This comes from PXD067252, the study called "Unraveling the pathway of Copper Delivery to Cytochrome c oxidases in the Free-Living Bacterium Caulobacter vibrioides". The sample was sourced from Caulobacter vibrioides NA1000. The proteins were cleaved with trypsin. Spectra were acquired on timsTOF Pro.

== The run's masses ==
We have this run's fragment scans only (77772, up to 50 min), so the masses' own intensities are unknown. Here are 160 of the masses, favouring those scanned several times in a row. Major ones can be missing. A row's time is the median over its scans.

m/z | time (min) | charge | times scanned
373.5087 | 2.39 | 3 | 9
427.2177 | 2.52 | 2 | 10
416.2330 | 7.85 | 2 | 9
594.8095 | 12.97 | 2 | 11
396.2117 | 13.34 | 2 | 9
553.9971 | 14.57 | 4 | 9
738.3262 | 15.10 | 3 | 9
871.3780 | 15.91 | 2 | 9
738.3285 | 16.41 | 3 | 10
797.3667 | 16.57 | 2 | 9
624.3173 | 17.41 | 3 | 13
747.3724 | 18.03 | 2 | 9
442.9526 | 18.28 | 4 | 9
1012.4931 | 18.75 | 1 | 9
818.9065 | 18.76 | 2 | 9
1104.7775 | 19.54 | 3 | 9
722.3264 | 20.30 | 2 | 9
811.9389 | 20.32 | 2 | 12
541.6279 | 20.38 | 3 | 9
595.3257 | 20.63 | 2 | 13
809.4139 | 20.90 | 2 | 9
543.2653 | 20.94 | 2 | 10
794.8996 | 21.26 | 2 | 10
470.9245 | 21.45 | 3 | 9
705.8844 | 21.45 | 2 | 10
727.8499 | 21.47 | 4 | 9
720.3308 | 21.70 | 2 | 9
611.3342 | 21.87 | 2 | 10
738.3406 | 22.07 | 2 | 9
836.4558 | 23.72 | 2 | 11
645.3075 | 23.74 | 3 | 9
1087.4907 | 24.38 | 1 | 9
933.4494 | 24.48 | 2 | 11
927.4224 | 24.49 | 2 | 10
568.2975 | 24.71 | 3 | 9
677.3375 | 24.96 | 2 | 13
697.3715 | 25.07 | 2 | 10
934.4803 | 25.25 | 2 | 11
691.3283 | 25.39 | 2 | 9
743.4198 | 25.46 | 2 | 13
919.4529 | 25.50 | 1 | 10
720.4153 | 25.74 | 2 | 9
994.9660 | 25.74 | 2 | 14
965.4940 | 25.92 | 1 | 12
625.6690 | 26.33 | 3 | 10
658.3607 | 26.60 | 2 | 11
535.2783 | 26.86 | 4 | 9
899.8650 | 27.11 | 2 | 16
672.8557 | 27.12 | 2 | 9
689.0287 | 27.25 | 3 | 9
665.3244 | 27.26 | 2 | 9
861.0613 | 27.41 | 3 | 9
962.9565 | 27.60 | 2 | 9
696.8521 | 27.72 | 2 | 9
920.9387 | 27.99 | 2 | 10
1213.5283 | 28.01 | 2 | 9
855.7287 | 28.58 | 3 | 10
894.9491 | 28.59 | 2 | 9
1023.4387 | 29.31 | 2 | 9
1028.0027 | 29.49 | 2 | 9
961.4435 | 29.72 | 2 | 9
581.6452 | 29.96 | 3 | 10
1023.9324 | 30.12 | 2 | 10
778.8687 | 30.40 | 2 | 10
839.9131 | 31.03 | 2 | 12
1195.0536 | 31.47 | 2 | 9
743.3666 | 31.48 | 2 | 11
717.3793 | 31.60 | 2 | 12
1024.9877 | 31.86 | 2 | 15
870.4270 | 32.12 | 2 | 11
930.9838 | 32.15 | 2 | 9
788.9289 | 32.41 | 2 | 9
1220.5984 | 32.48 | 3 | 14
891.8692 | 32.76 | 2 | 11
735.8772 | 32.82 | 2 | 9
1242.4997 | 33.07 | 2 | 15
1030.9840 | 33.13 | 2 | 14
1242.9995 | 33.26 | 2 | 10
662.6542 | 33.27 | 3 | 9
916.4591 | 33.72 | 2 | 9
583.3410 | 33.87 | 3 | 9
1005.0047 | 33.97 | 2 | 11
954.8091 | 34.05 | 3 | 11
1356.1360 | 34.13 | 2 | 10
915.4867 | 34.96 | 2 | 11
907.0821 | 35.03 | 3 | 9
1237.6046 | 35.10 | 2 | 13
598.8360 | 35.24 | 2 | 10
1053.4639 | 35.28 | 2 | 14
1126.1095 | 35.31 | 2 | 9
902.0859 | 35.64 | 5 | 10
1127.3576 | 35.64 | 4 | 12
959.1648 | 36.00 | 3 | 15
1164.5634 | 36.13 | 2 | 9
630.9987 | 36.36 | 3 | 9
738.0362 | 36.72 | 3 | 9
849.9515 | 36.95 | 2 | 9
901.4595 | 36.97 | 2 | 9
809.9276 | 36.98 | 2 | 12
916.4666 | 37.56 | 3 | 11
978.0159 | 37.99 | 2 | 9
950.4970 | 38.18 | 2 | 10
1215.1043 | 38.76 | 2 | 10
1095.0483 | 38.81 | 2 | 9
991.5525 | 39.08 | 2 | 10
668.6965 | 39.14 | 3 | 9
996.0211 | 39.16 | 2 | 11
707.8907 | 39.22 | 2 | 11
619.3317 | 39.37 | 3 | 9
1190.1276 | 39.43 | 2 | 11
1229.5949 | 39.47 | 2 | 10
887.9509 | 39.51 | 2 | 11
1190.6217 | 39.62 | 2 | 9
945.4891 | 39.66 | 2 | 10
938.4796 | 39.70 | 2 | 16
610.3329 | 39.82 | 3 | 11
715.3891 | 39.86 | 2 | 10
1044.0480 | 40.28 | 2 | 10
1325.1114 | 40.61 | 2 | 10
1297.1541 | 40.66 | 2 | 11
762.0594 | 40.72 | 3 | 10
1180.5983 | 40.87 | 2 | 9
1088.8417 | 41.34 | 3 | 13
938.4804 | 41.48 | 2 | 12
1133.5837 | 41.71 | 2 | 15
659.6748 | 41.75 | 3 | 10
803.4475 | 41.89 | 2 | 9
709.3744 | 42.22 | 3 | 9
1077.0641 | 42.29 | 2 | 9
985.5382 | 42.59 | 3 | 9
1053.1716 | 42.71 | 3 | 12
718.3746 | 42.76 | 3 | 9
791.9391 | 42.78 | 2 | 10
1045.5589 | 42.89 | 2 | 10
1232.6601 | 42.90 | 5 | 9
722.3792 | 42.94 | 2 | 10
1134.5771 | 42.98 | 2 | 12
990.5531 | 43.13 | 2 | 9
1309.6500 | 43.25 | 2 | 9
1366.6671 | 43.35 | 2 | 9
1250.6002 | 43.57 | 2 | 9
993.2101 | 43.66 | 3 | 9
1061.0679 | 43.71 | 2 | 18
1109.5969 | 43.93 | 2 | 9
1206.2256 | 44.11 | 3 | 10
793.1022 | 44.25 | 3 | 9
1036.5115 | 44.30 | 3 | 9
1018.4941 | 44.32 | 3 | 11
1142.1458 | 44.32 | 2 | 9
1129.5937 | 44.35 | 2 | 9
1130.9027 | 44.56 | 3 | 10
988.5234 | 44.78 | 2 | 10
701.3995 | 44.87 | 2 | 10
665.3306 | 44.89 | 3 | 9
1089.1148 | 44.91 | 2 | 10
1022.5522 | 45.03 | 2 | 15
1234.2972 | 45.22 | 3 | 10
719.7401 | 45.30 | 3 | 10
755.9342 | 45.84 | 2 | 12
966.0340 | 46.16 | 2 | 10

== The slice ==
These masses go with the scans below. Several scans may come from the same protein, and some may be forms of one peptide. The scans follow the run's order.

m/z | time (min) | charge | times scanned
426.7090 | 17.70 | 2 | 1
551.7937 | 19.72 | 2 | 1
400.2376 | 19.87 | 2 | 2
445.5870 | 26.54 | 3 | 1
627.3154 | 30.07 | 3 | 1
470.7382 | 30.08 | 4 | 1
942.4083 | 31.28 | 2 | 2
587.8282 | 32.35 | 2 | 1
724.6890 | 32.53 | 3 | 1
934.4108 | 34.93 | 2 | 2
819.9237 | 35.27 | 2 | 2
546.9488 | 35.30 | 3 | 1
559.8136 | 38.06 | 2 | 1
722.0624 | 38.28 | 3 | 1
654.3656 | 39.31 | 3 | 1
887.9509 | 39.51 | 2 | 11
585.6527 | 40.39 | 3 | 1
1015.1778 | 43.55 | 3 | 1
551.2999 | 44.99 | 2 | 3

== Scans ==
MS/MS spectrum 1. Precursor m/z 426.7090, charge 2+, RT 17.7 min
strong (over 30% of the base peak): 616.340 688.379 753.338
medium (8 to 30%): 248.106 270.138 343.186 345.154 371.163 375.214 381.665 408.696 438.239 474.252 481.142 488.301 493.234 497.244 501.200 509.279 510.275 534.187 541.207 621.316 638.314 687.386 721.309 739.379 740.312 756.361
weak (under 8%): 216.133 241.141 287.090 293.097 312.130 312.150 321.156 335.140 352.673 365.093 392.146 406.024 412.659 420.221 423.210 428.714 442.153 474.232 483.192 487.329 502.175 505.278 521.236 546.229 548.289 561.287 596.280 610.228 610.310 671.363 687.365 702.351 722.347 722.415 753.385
Peptide call: VDEAFGSK
Estimated probability: 99%
Marked peaks:
y4 438.239
y5 509.279
y6 638.314
y7 753.338
y2-H2O 216.133
y4-H2O 420.221

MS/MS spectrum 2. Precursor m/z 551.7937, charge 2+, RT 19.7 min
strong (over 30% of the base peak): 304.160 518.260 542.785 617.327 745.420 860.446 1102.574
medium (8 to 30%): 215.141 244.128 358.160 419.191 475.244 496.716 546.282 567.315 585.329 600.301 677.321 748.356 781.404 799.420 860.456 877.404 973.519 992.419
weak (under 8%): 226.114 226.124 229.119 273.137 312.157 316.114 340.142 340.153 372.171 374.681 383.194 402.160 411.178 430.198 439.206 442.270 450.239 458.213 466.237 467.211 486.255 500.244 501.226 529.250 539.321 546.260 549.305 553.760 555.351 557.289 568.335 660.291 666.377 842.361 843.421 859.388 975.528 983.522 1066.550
Peptide call: ELDKVVDER
Estimated probability: 99%
Marked peaks:
y2 304.160
y3 419.191
y4 518.260
y5 617.327
y6 745.420
y7 860.446
y8 973.519
b3 358.160
b4 486.255
b5 585.329
b7 799.420
y3-NH3 402.160
y4-H2O 500.244
y4-NH3 501.226
y5-NH3 600.301
y7-NH3 843.421
b3-H2O 340.153
b5-H2O 567.315
b6-H2O 666.377
b7-H2O 781.404
a2 215.141
p-H2O^2 542.785
p 1102.574
internal LD 229.119
internal DK 244.128

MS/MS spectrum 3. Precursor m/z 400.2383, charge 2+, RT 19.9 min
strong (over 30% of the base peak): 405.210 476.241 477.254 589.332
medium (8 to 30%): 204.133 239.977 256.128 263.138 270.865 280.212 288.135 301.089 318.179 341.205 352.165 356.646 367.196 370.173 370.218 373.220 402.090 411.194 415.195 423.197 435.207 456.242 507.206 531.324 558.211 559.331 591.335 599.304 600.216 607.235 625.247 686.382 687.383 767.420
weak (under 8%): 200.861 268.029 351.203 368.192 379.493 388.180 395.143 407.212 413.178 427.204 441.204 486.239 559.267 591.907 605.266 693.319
Peptide call: LPLASNGK
Estimated probability: 99%
Marked peaks:
y2 204.133
y3 318.179
y4 405.210
y5 476.241
y6 589.332
y7 686.382
y4-NH3 388.180

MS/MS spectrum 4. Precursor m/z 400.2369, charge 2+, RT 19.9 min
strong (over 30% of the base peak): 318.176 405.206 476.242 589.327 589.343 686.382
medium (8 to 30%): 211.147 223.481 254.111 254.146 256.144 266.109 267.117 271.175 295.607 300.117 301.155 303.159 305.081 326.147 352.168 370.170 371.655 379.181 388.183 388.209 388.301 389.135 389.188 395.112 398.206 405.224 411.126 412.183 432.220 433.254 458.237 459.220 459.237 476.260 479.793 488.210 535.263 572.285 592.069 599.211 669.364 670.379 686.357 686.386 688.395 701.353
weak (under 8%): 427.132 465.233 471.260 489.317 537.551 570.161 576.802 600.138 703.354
Same precursor as scan 3 and at about the same time. Shared peaks include that scan's y3, y4, y5, y6 and y7.
Peptide call: LPLASNGK
Estimated probability: 99%
Marked peaks:
y3 318.176
y4 405.206
y5 476.242
y6 589.327
y7 686.382
b2 211.147
y3-NH3 301.155
y4-NH3 388.183
y5-H2O 458.237
y5-NH3 459.220
y7-NH3 669.364

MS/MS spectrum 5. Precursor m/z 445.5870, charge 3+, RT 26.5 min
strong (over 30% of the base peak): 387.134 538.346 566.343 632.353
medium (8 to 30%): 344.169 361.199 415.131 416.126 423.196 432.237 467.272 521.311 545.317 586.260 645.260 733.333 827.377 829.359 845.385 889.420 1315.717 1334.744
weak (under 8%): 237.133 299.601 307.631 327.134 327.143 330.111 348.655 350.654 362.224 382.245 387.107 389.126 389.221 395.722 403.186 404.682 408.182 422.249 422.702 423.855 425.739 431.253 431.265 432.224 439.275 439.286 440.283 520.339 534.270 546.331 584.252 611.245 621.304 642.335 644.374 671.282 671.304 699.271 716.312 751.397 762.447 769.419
Peptide call: RPGVGVHSLAWR
Estimated probability: 99%
Marked peaks:
y2 361.199
y3 432.237
y4 545.317
y5 632.353
y6 769.419
b5 467.272
b6 566.343
b8^2 395.722
y2-NH3 344.169
y6-H2O 751.397
y7-H2O^2 425.739
b2-NH3 237.133
a6 538.346
p 1334.744

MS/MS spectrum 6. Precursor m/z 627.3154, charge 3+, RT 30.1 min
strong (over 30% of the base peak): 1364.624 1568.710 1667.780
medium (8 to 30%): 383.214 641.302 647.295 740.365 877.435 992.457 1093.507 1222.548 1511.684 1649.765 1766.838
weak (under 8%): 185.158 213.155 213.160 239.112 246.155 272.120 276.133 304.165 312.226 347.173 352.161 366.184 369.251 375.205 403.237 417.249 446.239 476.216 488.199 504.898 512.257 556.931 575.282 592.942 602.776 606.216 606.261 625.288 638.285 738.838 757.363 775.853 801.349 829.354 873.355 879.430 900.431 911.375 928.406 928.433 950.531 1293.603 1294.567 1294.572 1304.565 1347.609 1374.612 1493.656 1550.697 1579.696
Peptide call: LVVGFAAETDHVEEHAR
Estimated probability: 99%
Marked peaks:
y2 246.155
y3 383.214
y4 512.257
y5 641.302
y6 740.365
y7 877.435
y8 992.457
y9 1093.507
y10 1222.548
y11 1293.603
y11^2 647.295
y12 1364.624
y13 1511.684
y14 1568.710
y15 1667.780
y16 1766.838
b2 213.160
b3 312.226
b4 369.251
y3-NH3 366.184
y10-H2O^2 602.776
y11-H2O^2 638.285
y12-NH3 1347.609
y13-H2O 1493.656
y14-H2O 1550.697
y14-H2O^2 775.853
y15-H2O 1649.765
internal GFA 276.133
internal VGF 304.165
internal GFAA 347.173
internal DHV 352.161
internal VGFA 375.205
internal VVGF 403.237

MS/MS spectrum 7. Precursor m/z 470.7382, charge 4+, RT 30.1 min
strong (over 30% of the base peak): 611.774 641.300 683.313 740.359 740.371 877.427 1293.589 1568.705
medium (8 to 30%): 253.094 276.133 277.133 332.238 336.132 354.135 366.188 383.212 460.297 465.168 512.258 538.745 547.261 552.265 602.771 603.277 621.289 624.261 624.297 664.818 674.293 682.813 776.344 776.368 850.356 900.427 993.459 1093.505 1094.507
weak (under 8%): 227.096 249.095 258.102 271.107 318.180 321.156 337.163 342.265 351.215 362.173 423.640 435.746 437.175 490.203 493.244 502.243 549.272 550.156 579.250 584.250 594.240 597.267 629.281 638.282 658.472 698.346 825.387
The same neutral mass as scan 6, in a different charge state and at about the same time. Shared peaks include scan 6's y3, y4, y5, y6, y7, y9, y11 and y14.
Peptide call: LVVGFAAETDHVEEHAR
Estimated probability: 99%
Marked peaks:
y3 383.212
y4 512.258
y5 641.300
y5^2 321.156
y6 740.371
y7 877.427
y9 1093.505
y9^2 547.261
y10^2 611.774
y11 1293.589
y12^2 682.813
y14 1568.705
y3-NH3 366.188
y6-NH3^2 362.173
y9-NH3^2 538.745
y10-H2O^2 602.771
y11-H2O^2 638.282
y12-NH3^2 674.293
y14-NH3^2 776.344
y15-H2O^2 825.387
b14-H2O^2 740.359
internal DH 253.094
internal GFA 276.133
y10-H2O^2 M+1 603.277
y12^2 M+1 683.313

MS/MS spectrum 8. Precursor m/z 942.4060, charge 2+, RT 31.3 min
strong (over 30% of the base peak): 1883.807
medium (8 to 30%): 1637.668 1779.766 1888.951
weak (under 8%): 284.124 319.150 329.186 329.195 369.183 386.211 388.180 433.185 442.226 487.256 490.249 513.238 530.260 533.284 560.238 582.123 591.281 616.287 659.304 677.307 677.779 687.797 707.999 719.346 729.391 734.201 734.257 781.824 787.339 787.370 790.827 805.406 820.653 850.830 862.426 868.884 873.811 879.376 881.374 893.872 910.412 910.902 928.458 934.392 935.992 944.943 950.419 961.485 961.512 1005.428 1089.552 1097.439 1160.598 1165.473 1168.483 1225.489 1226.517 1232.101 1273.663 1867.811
Peptide call: FVGPEEGAM[Oxidation]AC[Carbamidomethyl]GEFGPGR
Estimated probability: 99%
Marked peaks:
y3 329.195
y4 386.211
y5 533.284
y7 719.346
y8 879.376
y9 950.419
y10 1097.439
y11 1168.483
y12 1225.489
y13^2 677.779
y15^2 790.827
y16 1637.668
y17^2 868.884
b5 530.260
b6 659.304
b8 787.370
b9 934.392
b10 1005.428
b11 1165.473
y4-NH3 369.183
y15-H2O^2 781.824
p-CH4SO^2 910.412
p 1883.807
internal GPE 284.124

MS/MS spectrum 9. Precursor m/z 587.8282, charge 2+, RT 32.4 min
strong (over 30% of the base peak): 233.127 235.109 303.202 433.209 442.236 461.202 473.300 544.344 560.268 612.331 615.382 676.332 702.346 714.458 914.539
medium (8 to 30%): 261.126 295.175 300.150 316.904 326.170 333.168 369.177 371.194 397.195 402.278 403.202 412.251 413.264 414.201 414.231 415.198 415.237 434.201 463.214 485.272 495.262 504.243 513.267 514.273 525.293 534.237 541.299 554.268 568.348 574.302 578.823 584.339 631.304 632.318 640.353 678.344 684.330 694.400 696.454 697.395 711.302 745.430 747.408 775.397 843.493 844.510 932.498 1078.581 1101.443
Peptide call: PYAEVAAAVVGK
Estimated probability: 99%
Marked peaks:
y3 303.202
y4 402.278
y5 473.300
y6 544.344
y7 615.382
y8 714.458
y9 843.493
y10 914.539
b2 261.126
b4 461.202
b5 560.268
b6 631.304
b7 702.346
b7-H2O 684.330
a2 233.127
a4 433.209
p-H2O^2 578.823
internal YA 235.109
internal AEVA 371.194

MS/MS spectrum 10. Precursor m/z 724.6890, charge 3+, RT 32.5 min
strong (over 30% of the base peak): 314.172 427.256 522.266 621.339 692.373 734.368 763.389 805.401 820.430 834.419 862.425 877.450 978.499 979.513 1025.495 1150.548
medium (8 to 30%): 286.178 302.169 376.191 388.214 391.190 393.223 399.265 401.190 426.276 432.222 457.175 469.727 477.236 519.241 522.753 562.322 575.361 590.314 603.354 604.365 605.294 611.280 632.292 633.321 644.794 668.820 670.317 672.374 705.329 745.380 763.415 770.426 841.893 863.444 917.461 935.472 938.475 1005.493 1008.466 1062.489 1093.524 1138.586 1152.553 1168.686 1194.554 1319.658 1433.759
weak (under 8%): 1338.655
Peptide call: KM[Oxidation]TIIC[Carbamidomethyl]ATSGDTGGAAVEAFR
Estimated probability: 99%
Marked peaks:
y3 393.223
y4 522.266
y5 621.339
y6 692.373
y7 763.415
y8 820.430
y9 877.450
y10 978.499
y11 1093.524
y12 1150.548
y17^2 841.893
b5 603.354
b6 763.389
b7 834.419
b8 935.472
b11 1194.554
b14^2 705.329
y3-NH3 376.191
y5-H2O^2 302.169
b6-H2O 745.380
b7-CH4SO 770.426
b8-H2O 917.461
b9-NH3 1005.493
b10-NH3 1062.489
a5 575.361

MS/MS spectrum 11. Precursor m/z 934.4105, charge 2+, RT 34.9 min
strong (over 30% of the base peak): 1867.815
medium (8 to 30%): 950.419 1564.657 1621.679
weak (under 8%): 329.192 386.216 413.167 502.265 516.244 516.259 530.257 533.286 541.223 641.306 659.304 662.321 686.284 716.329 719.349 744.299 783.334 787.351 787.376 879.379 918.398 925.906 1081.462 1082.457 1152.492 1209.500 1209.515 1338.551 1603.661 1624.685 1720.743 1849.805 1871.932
Compared with scan 8, the neutral mass is about 15.99 Da lighter. The peaks in common include scan 8's b5, b6, y3, y4, y5, y7, y8 and y9. Shifted by that mass: scan 8's b9 to 918.398, y10 to 1081.462, y11 to 1152.492, y12 to 1209.515, y16 to 1621.679.
Peptide call: FVGPEEGAMAC[Carbamidomethyl]GEFGPGR
Estimated probability: 99%
Marked peaks:
y3 329.192
y4 386.216
y5 533.286
y6 662.321
y7 719.349
y8 879.379
y9 950.419
y10 1081.462
y10^2 541.223
y11 1152.492
y12 1209.515
y13 1338.551
y15 1564.657
y16 1621.679
y17 1720.743
b5 530.257
b6 659.304
b7 716.329
b8 787.351
b9 918.398
y5-NH3 516.259
y16-H2O 1603.661
b6-H2O 641.306
a5 502.265
p-NH3^2 925.906
p 1867.815
internal GPEE 413.167

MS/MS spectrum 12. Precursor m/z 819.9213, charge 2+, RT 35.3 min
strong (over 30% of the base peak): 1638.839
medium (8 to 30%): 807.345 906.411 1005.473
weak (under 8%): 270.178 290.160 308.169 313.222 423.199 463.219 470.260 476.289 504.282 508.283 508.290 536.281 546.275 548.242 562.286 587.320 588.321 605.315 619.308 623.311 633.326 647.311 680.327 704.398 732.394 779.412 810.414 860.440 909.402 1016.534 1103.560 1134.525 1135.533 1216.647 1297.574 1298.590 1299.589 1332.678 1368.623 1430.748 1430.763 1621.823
Peptide call: HAVDLSGVNSINWAR
Estimated probability: 99%
Marked peaks:
y4 546.275
y7 860.440
y9 1016.534
y10 1103.560
y11 1216.647
y13 1430.748
b3 308.169
b4 423.199
b5 536.281
b6 623.311
b7 680.327
b8 779.412
b3-H2O 290.160
b6-H2O 605.315
a5 508.290
p 1638.839
Probably mixed in: LGVAYEVVC[Carbamidomethyl]VNDGSR [z=2] - b5 504.282, y5 548.242, b6 633.326, y6 647.311, b7 732.394, y7 807.345, y8 906.411, y9 1005.473, y10 1134.525, y12 1368.623

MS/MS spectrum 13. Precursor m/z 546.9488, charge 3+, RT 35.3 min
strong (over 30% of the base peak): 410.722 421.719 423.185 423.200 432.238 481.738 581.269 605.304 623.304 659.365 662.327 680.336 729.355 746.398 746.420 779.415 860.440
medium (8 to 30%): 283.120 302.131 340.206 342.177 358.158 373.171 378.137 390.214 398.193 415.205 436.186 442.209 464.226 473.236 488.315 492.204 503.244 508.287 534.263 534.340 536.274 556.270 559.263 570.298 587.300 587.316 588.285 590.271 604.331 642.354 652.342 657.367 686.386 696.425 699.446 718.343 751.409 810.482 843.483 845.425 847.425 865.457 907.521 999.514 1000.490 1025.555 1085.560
Same neutral mass as scan 12, at another charge and at about the same time. Shared peaks include that scan's b4, b5, b6, b7, b8 and y7.
Peptide call: HAVDLSGVNSINWAR
Estimated probability: 99%
Marked peaks:
y3 432.238
y5 659.365
y6 746.398
y7 860.440
b4 423.200
b5 536.274
b6 623.304
b7 680.336
b8 779.415
b8^2 390.214
y3-NH3 415.205
y6-NH3 729.355
y7-H2O^2 421.719
y9-NH3 999.514
y10-H2O 1085.560
b6-H2O 605.304
b7-H2O 662.327
b10-H2O^2 481.738
a5 508.287
a7 652.342
a8 751.409
internal DLSG 373.171

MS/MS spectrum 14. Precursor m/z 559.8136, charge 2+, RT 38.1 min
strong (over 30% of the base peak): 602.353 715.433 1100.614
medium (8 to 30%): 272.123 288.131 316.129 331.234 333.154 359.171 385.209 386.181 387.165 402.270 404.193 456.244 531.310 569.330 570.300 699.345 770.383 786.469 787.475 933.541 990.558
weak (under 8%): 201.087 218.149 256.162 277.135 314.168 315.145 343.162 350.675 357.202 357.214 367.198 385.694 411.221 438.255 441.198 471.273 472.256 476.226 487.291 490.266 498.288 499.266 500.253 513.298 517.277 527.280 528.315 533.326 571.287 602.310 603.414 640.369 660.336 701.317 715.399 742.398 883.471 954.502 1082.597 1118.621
Peptide call: QGFAIAEALAK
Estimated probability: 99%
Marked peaks:
y2 218.149
y3 331.234
y4 402.270
y5 531.310
y6 602.353
y7 715.433
y8 786.469
y9 933.541
y10 990.558
b3 333.154
b4 404.193
b5 517.277
y5-H2O 513.298
b3-H2O 315.145
b3-NH3 316.129
b4-H2O 386.181
b4-NH3 387.165
b5-H2O 499.266
b5-NH3 500.253
b6-H2O 570.300
b6-NH3 571.287
b7-H2O 699.345
b8-H2O 770.383
b9-H2O 883.471
b10-H2O 954.502
p 1118.621
internal AE 201.087
internal AEA 272.123
internal IAE 314.168
internal AIAE 385.209

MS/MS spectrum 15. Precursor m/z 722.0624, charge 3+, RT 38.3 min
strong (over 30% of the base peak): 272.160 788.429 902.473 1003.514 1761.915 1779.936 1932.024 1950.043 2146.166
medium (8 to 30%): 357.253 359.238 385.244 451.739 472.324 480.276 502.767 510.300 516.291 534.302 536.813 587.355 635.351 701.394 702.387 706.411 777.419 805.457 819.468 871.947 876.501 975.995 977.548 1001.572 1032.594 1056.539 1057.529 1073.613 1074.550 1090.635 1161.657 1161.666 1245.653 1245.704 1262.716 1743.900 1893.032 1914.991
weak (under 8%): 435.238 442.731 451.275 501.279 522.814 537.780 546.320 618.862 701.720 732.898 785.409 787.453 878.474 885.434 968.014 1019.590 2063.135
Peptide call: TLGLPIHSVTAATNSNDILAR
Estimated probability: 99%
Marked peaks:
y3 359.238
y4 472.324
y5 587.355
y6 701.394
y7 788.429
y8 902.473
y8^2 451.739
y9 1003.514
y10 1074.550
y10^2 537.780
y15^2 785.409
y17 1779.936
y18 1893.032
y19 1950.043
y20 2063.135
b3 272.160
b4 385.244
b8 819.468
b10 1019.590
b10^2 510.300
b11 1090.635
b12 1161.666
b13 1262.716
y8-NH3 885.434
y8-H2O^2 442.731
y10-H2O 1056.539
y10-NH3 1057.529
y17-H2O 1761.915
y19-H2O 1932.024
b10-H2O 1001.572
b11-H2O^2 536.813
a4 357.253
internal PIHS 435.238
internal PIHSV 534.302
internal PIHSVT 635.351

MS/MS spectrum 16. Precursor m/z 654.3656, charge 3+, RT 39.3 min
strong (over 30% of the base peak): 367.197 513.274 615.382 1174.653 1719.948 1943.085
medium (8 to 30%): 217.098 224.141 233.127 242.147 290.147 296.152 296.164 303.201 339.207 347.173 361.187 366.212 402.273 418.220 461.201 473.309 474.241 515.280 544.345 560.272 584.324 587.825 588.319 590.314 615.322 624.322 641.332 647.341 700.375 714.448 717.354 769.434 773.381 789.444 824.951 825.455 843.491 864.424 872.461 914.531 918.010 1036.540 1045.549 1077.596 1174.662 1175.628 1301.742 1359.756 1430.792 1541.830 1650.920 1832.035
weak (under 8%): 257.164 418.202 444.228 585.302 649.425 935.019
Compared with scan 9, this peptide measures about 786.43 Da heavier. Recurring here: scan 9's y3, y4, y5, y6, y7, y8, y9 and y10.
Peptide call: QIAAFAGKPYAEVAAAVVGK
Estimated probability: 99%
Marked peaks:
y3 303.201
y4 402.273
y5 473.309
y6 544.345
y7 615.382
y8 714.448
y9 843.491
y10 914.531
y11 1077.596
y12 1174.653
y12^2 587.825
y14 1359.756
y15 1430.792
y16^2 789.444
y17^2 824.951
y18 1719.948
b2 242.147
b12^2 624.322
b2-H2O 224.141
b3-NH3 296.164
b4-H2O 366.212
b4-NH3 367.197
b5-H2O 513.274
b6-H2O 584.324
b6-NH3 585.302
b7-H2O 641.332
b8-H2O 769.434
b10-H2O^2 515.280
b12-H2O^2 615.322
b14-H2O^2 700.375
b16-H2O 1541.830
internal AFAG 347.173
internal AAFA 361.187
internal PYAE 461.201
internal PYAEV 560.272
y17^2 M+1 825.455

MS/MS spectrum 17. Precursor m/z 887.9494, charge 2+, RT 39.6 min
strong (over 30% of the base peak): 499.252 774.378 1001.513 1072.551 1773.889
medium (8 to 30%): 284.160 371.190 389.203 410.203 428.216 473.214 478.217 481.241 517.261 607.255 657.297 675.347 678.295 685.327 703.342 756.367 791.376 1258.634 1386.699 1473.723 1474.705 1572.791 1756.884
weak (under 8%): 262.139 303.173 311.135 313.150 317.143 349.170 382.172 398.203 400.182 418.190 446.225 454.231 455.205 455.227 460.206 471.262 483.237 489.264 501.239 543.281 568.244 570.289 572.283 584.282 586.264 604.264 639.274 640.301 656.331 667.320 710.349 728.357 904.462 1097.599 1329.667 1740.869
Peptide call: TTVSGAWAPLIAEESDK
Estimated probability: 99%
Marked peaks:
y2 262.139
y3 349.170
y4 478.217
y5 607.255
y6 678.295
y7 791.376
y8 904.462
y9 1001.513
y10 1072.551
y11 1258.634
y12 1329.667
y13 1386.699
y14 1473.723
y15 1572.791
b4 389.203
b5 446.225
b6 517.261
b7 703.342
b8 774.378
b11 1097.599
y4-H2O 460.206
y12-H2O^2 656.331
y14-H2O^2 728.357
b3-H2O 284.160
b4-H2O 371.190
b5-H2O 428.216
b6-H2O 499.252
b7-H2O 685.327
b8-H2O 756.367
a6 489.264
a7 675.347

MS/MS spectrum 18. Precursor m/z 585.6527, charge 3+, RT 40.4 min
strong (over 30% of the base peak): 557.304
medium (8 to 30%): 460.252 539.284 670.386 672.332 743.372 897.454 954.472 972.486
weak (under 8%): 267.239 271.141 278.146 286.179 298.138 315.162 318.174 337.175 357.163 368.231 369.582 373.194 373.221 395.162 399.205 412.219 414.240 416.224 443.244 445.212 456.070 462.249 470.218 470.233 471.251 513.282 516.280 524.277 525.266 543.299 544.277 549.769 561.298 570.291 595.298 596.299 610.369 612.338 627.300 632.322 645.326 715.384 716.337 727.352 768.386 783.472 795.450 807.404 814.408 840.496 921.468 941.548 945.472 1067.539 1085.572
Peptide call: FPEAVQAATGLLPSTPR
Estimated probability: 99%
Marked peaks:
y3 373.221
y4 460.252
y5 557.304
y6 670.386
y7 783.472
y8 840.496
y9 941.548
b4 445.212
b5 544.277
b6 672.332
b7 743.372
b8 814.408
b10 972.486
b11 1085.572
b9-H2O 897.454
b10-H2O 954.472
b11-H2O 1067.539
a5 516.280
internal QAA 271.141
internal PEA 298.138
internal PEAVQ 525.266

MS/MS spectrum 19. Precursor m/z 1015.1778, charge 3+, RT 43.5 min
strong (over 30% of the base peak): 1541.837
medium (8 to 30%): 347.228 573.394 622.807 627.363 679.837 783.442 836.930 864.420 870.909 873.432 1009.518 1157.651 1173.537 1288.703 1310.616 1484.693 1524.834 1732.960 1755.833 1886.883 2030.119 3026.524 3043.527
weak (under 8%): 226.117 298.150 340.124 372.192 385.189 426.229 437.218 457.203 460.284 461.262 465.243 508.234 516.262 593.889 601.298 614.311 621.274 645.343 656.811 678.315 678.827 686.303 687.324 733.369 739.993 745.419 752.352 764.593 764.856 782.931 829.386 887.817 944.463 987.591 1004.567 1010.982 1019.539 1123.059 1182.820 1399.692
Peptide call: KGC[Carbamidomethyl]DWIIANDVTEPGVMGGGENAVLLVTK
Estimated probability: 90%
Marked peaks:
y3 347.228
y5 573.394
y12 1157.651
y13 1288.703
y16 1541.837
b7 873.432
b7^2 437.218
b8 944.463
b10 1173.537
b12^2 687.324
b16 1755.833
b17 1886.883
b12-H2O^2 678.315
b12-NH3^2 678.827
b13-H2O 1484.693
p-NH3^3 1009.518
p 3043.527
internal PGVM 385.189

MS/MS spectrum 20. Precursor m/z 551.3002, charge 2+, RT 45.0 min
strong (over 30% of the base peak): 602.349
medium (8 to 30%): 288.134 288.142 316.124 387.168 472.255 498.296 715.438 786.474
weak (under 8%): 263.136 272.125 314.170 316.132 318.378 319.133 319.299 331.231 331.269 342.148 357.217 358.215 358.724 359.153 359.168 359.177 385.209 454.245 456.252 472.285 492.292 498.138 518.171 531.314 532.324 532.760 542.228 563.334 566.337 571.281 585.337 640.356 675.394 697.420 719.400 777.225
Compared with scan 14, this peptide measures about 17.03 Da lighter. The peaks in common include scan 14's y3, y5, y6, y7 and y8. Moved by the same mass: that scan's b3 to 316.132, b4 to 387.168.
Peptide call: [Gln->pyro-Glu]-QGFAIAEALAK
Estimated probability: 99%
Marked peaks:
y3 331.231
y5 531.314
y6 602.349
y7 715.438
y7^2 358.215
y8 786.474
b3 316.132
b4 387.168
b6 571.281
y7-H2O 697.420
a3 288.134
internal AEA 272.125
internal IAE 314.170
internal AIAE 385.209

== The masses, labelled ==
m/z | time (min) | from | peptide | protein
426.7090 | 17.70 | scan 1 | VDEAFGSK | coaBC
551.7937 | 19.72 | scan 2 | ELDKVVDER | mopJ
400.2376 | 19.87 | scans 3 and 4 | LPLASNGK | mopJ
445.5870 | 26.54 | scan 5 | RPGVGVHSLAWR | mopJ
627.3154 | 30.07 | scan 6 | LVVGFAAETDHVEEHAR | coaBC
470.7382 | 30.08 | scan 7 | LVVGFAAETDHVEEHAR | coaBC
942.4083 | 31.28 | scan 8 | FVGPEEGAM[Oxidation]AC[Carbamidomethyl]GEFGPGR | coaBC
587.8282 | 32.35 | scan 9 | PYAEVAAAVVGK | Threonine synthase (A0A0H3CCG0)
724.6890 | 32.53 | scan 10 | KM[Oxidation]TIIC[Carbamidomethyl]ATSGDTGGAAVEAFR | Threonine synthase (A0A0H3CCG0)
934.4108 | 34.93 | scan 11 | FVGPEEGAMAC[Carbamidomethyl]GEFGPGR | coaBC
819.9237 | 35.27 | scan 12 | HAVDLSGVNSINWAR | Threonine synthase (A0A0H3CCG0)
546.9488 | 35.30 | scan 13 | HAVDLSGVNSINWAR | Threonine synthase (A0A0H3CCG0)
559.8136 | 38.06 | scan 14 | QGFAIAEALAK | coaBC
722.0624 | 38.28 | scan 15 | TLGLPIHSVTAATNSNDILAR | Threonine synthase (A0A0H3CCG0)
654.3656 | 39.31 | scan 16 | QIAAFAGKPYAEVAAAVVGK | Threonine synthase (A0A0H3CCG0)
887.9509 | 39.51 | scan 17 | TTVSGAWAPLIAEESDK | hslU
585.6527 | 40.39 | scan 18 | FPEAVQAATGLLPSTPR | Threonine synthase (A0A0H3CCG0)
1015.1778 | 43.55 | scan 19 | KGC[Carbamidomethyl]DWIIANDVTEPGVMGGGENAVLLVTK | coaBC
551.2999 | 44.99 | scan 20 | [Gln->pyro-Glu]-QGFAIAEALAK | coaBC

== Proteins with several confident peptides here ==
- Scans 1, 6, 7, 8, 11, 14, 19 and 20: 5 peptides of Coenzyme A biosynthesis bifunctional protein CoaBC (coaBC, A0A0H3CEG5). These scans cover residues 146-163, 216-226, 281-288, 321-337 and 343-371 of its 398 residues.
- Scans 2, 3, 4 and 5: 3 peptides of PAS-family motility and cell cycle regulatory protein MopJ (mopJ, A0A0H3C6X2). These scans cover residues 101-121 and 133-140 of its 165 residues.
- Scans 9, 10, 12, 13, 15, 16 and 18: 6 peptides of Threonine synthase (CCNA_03510, A0A0H3CCG0). These scans cover residues 42-61, 133-153, 212-226, 268-288 and 416-432 of its 465 residues.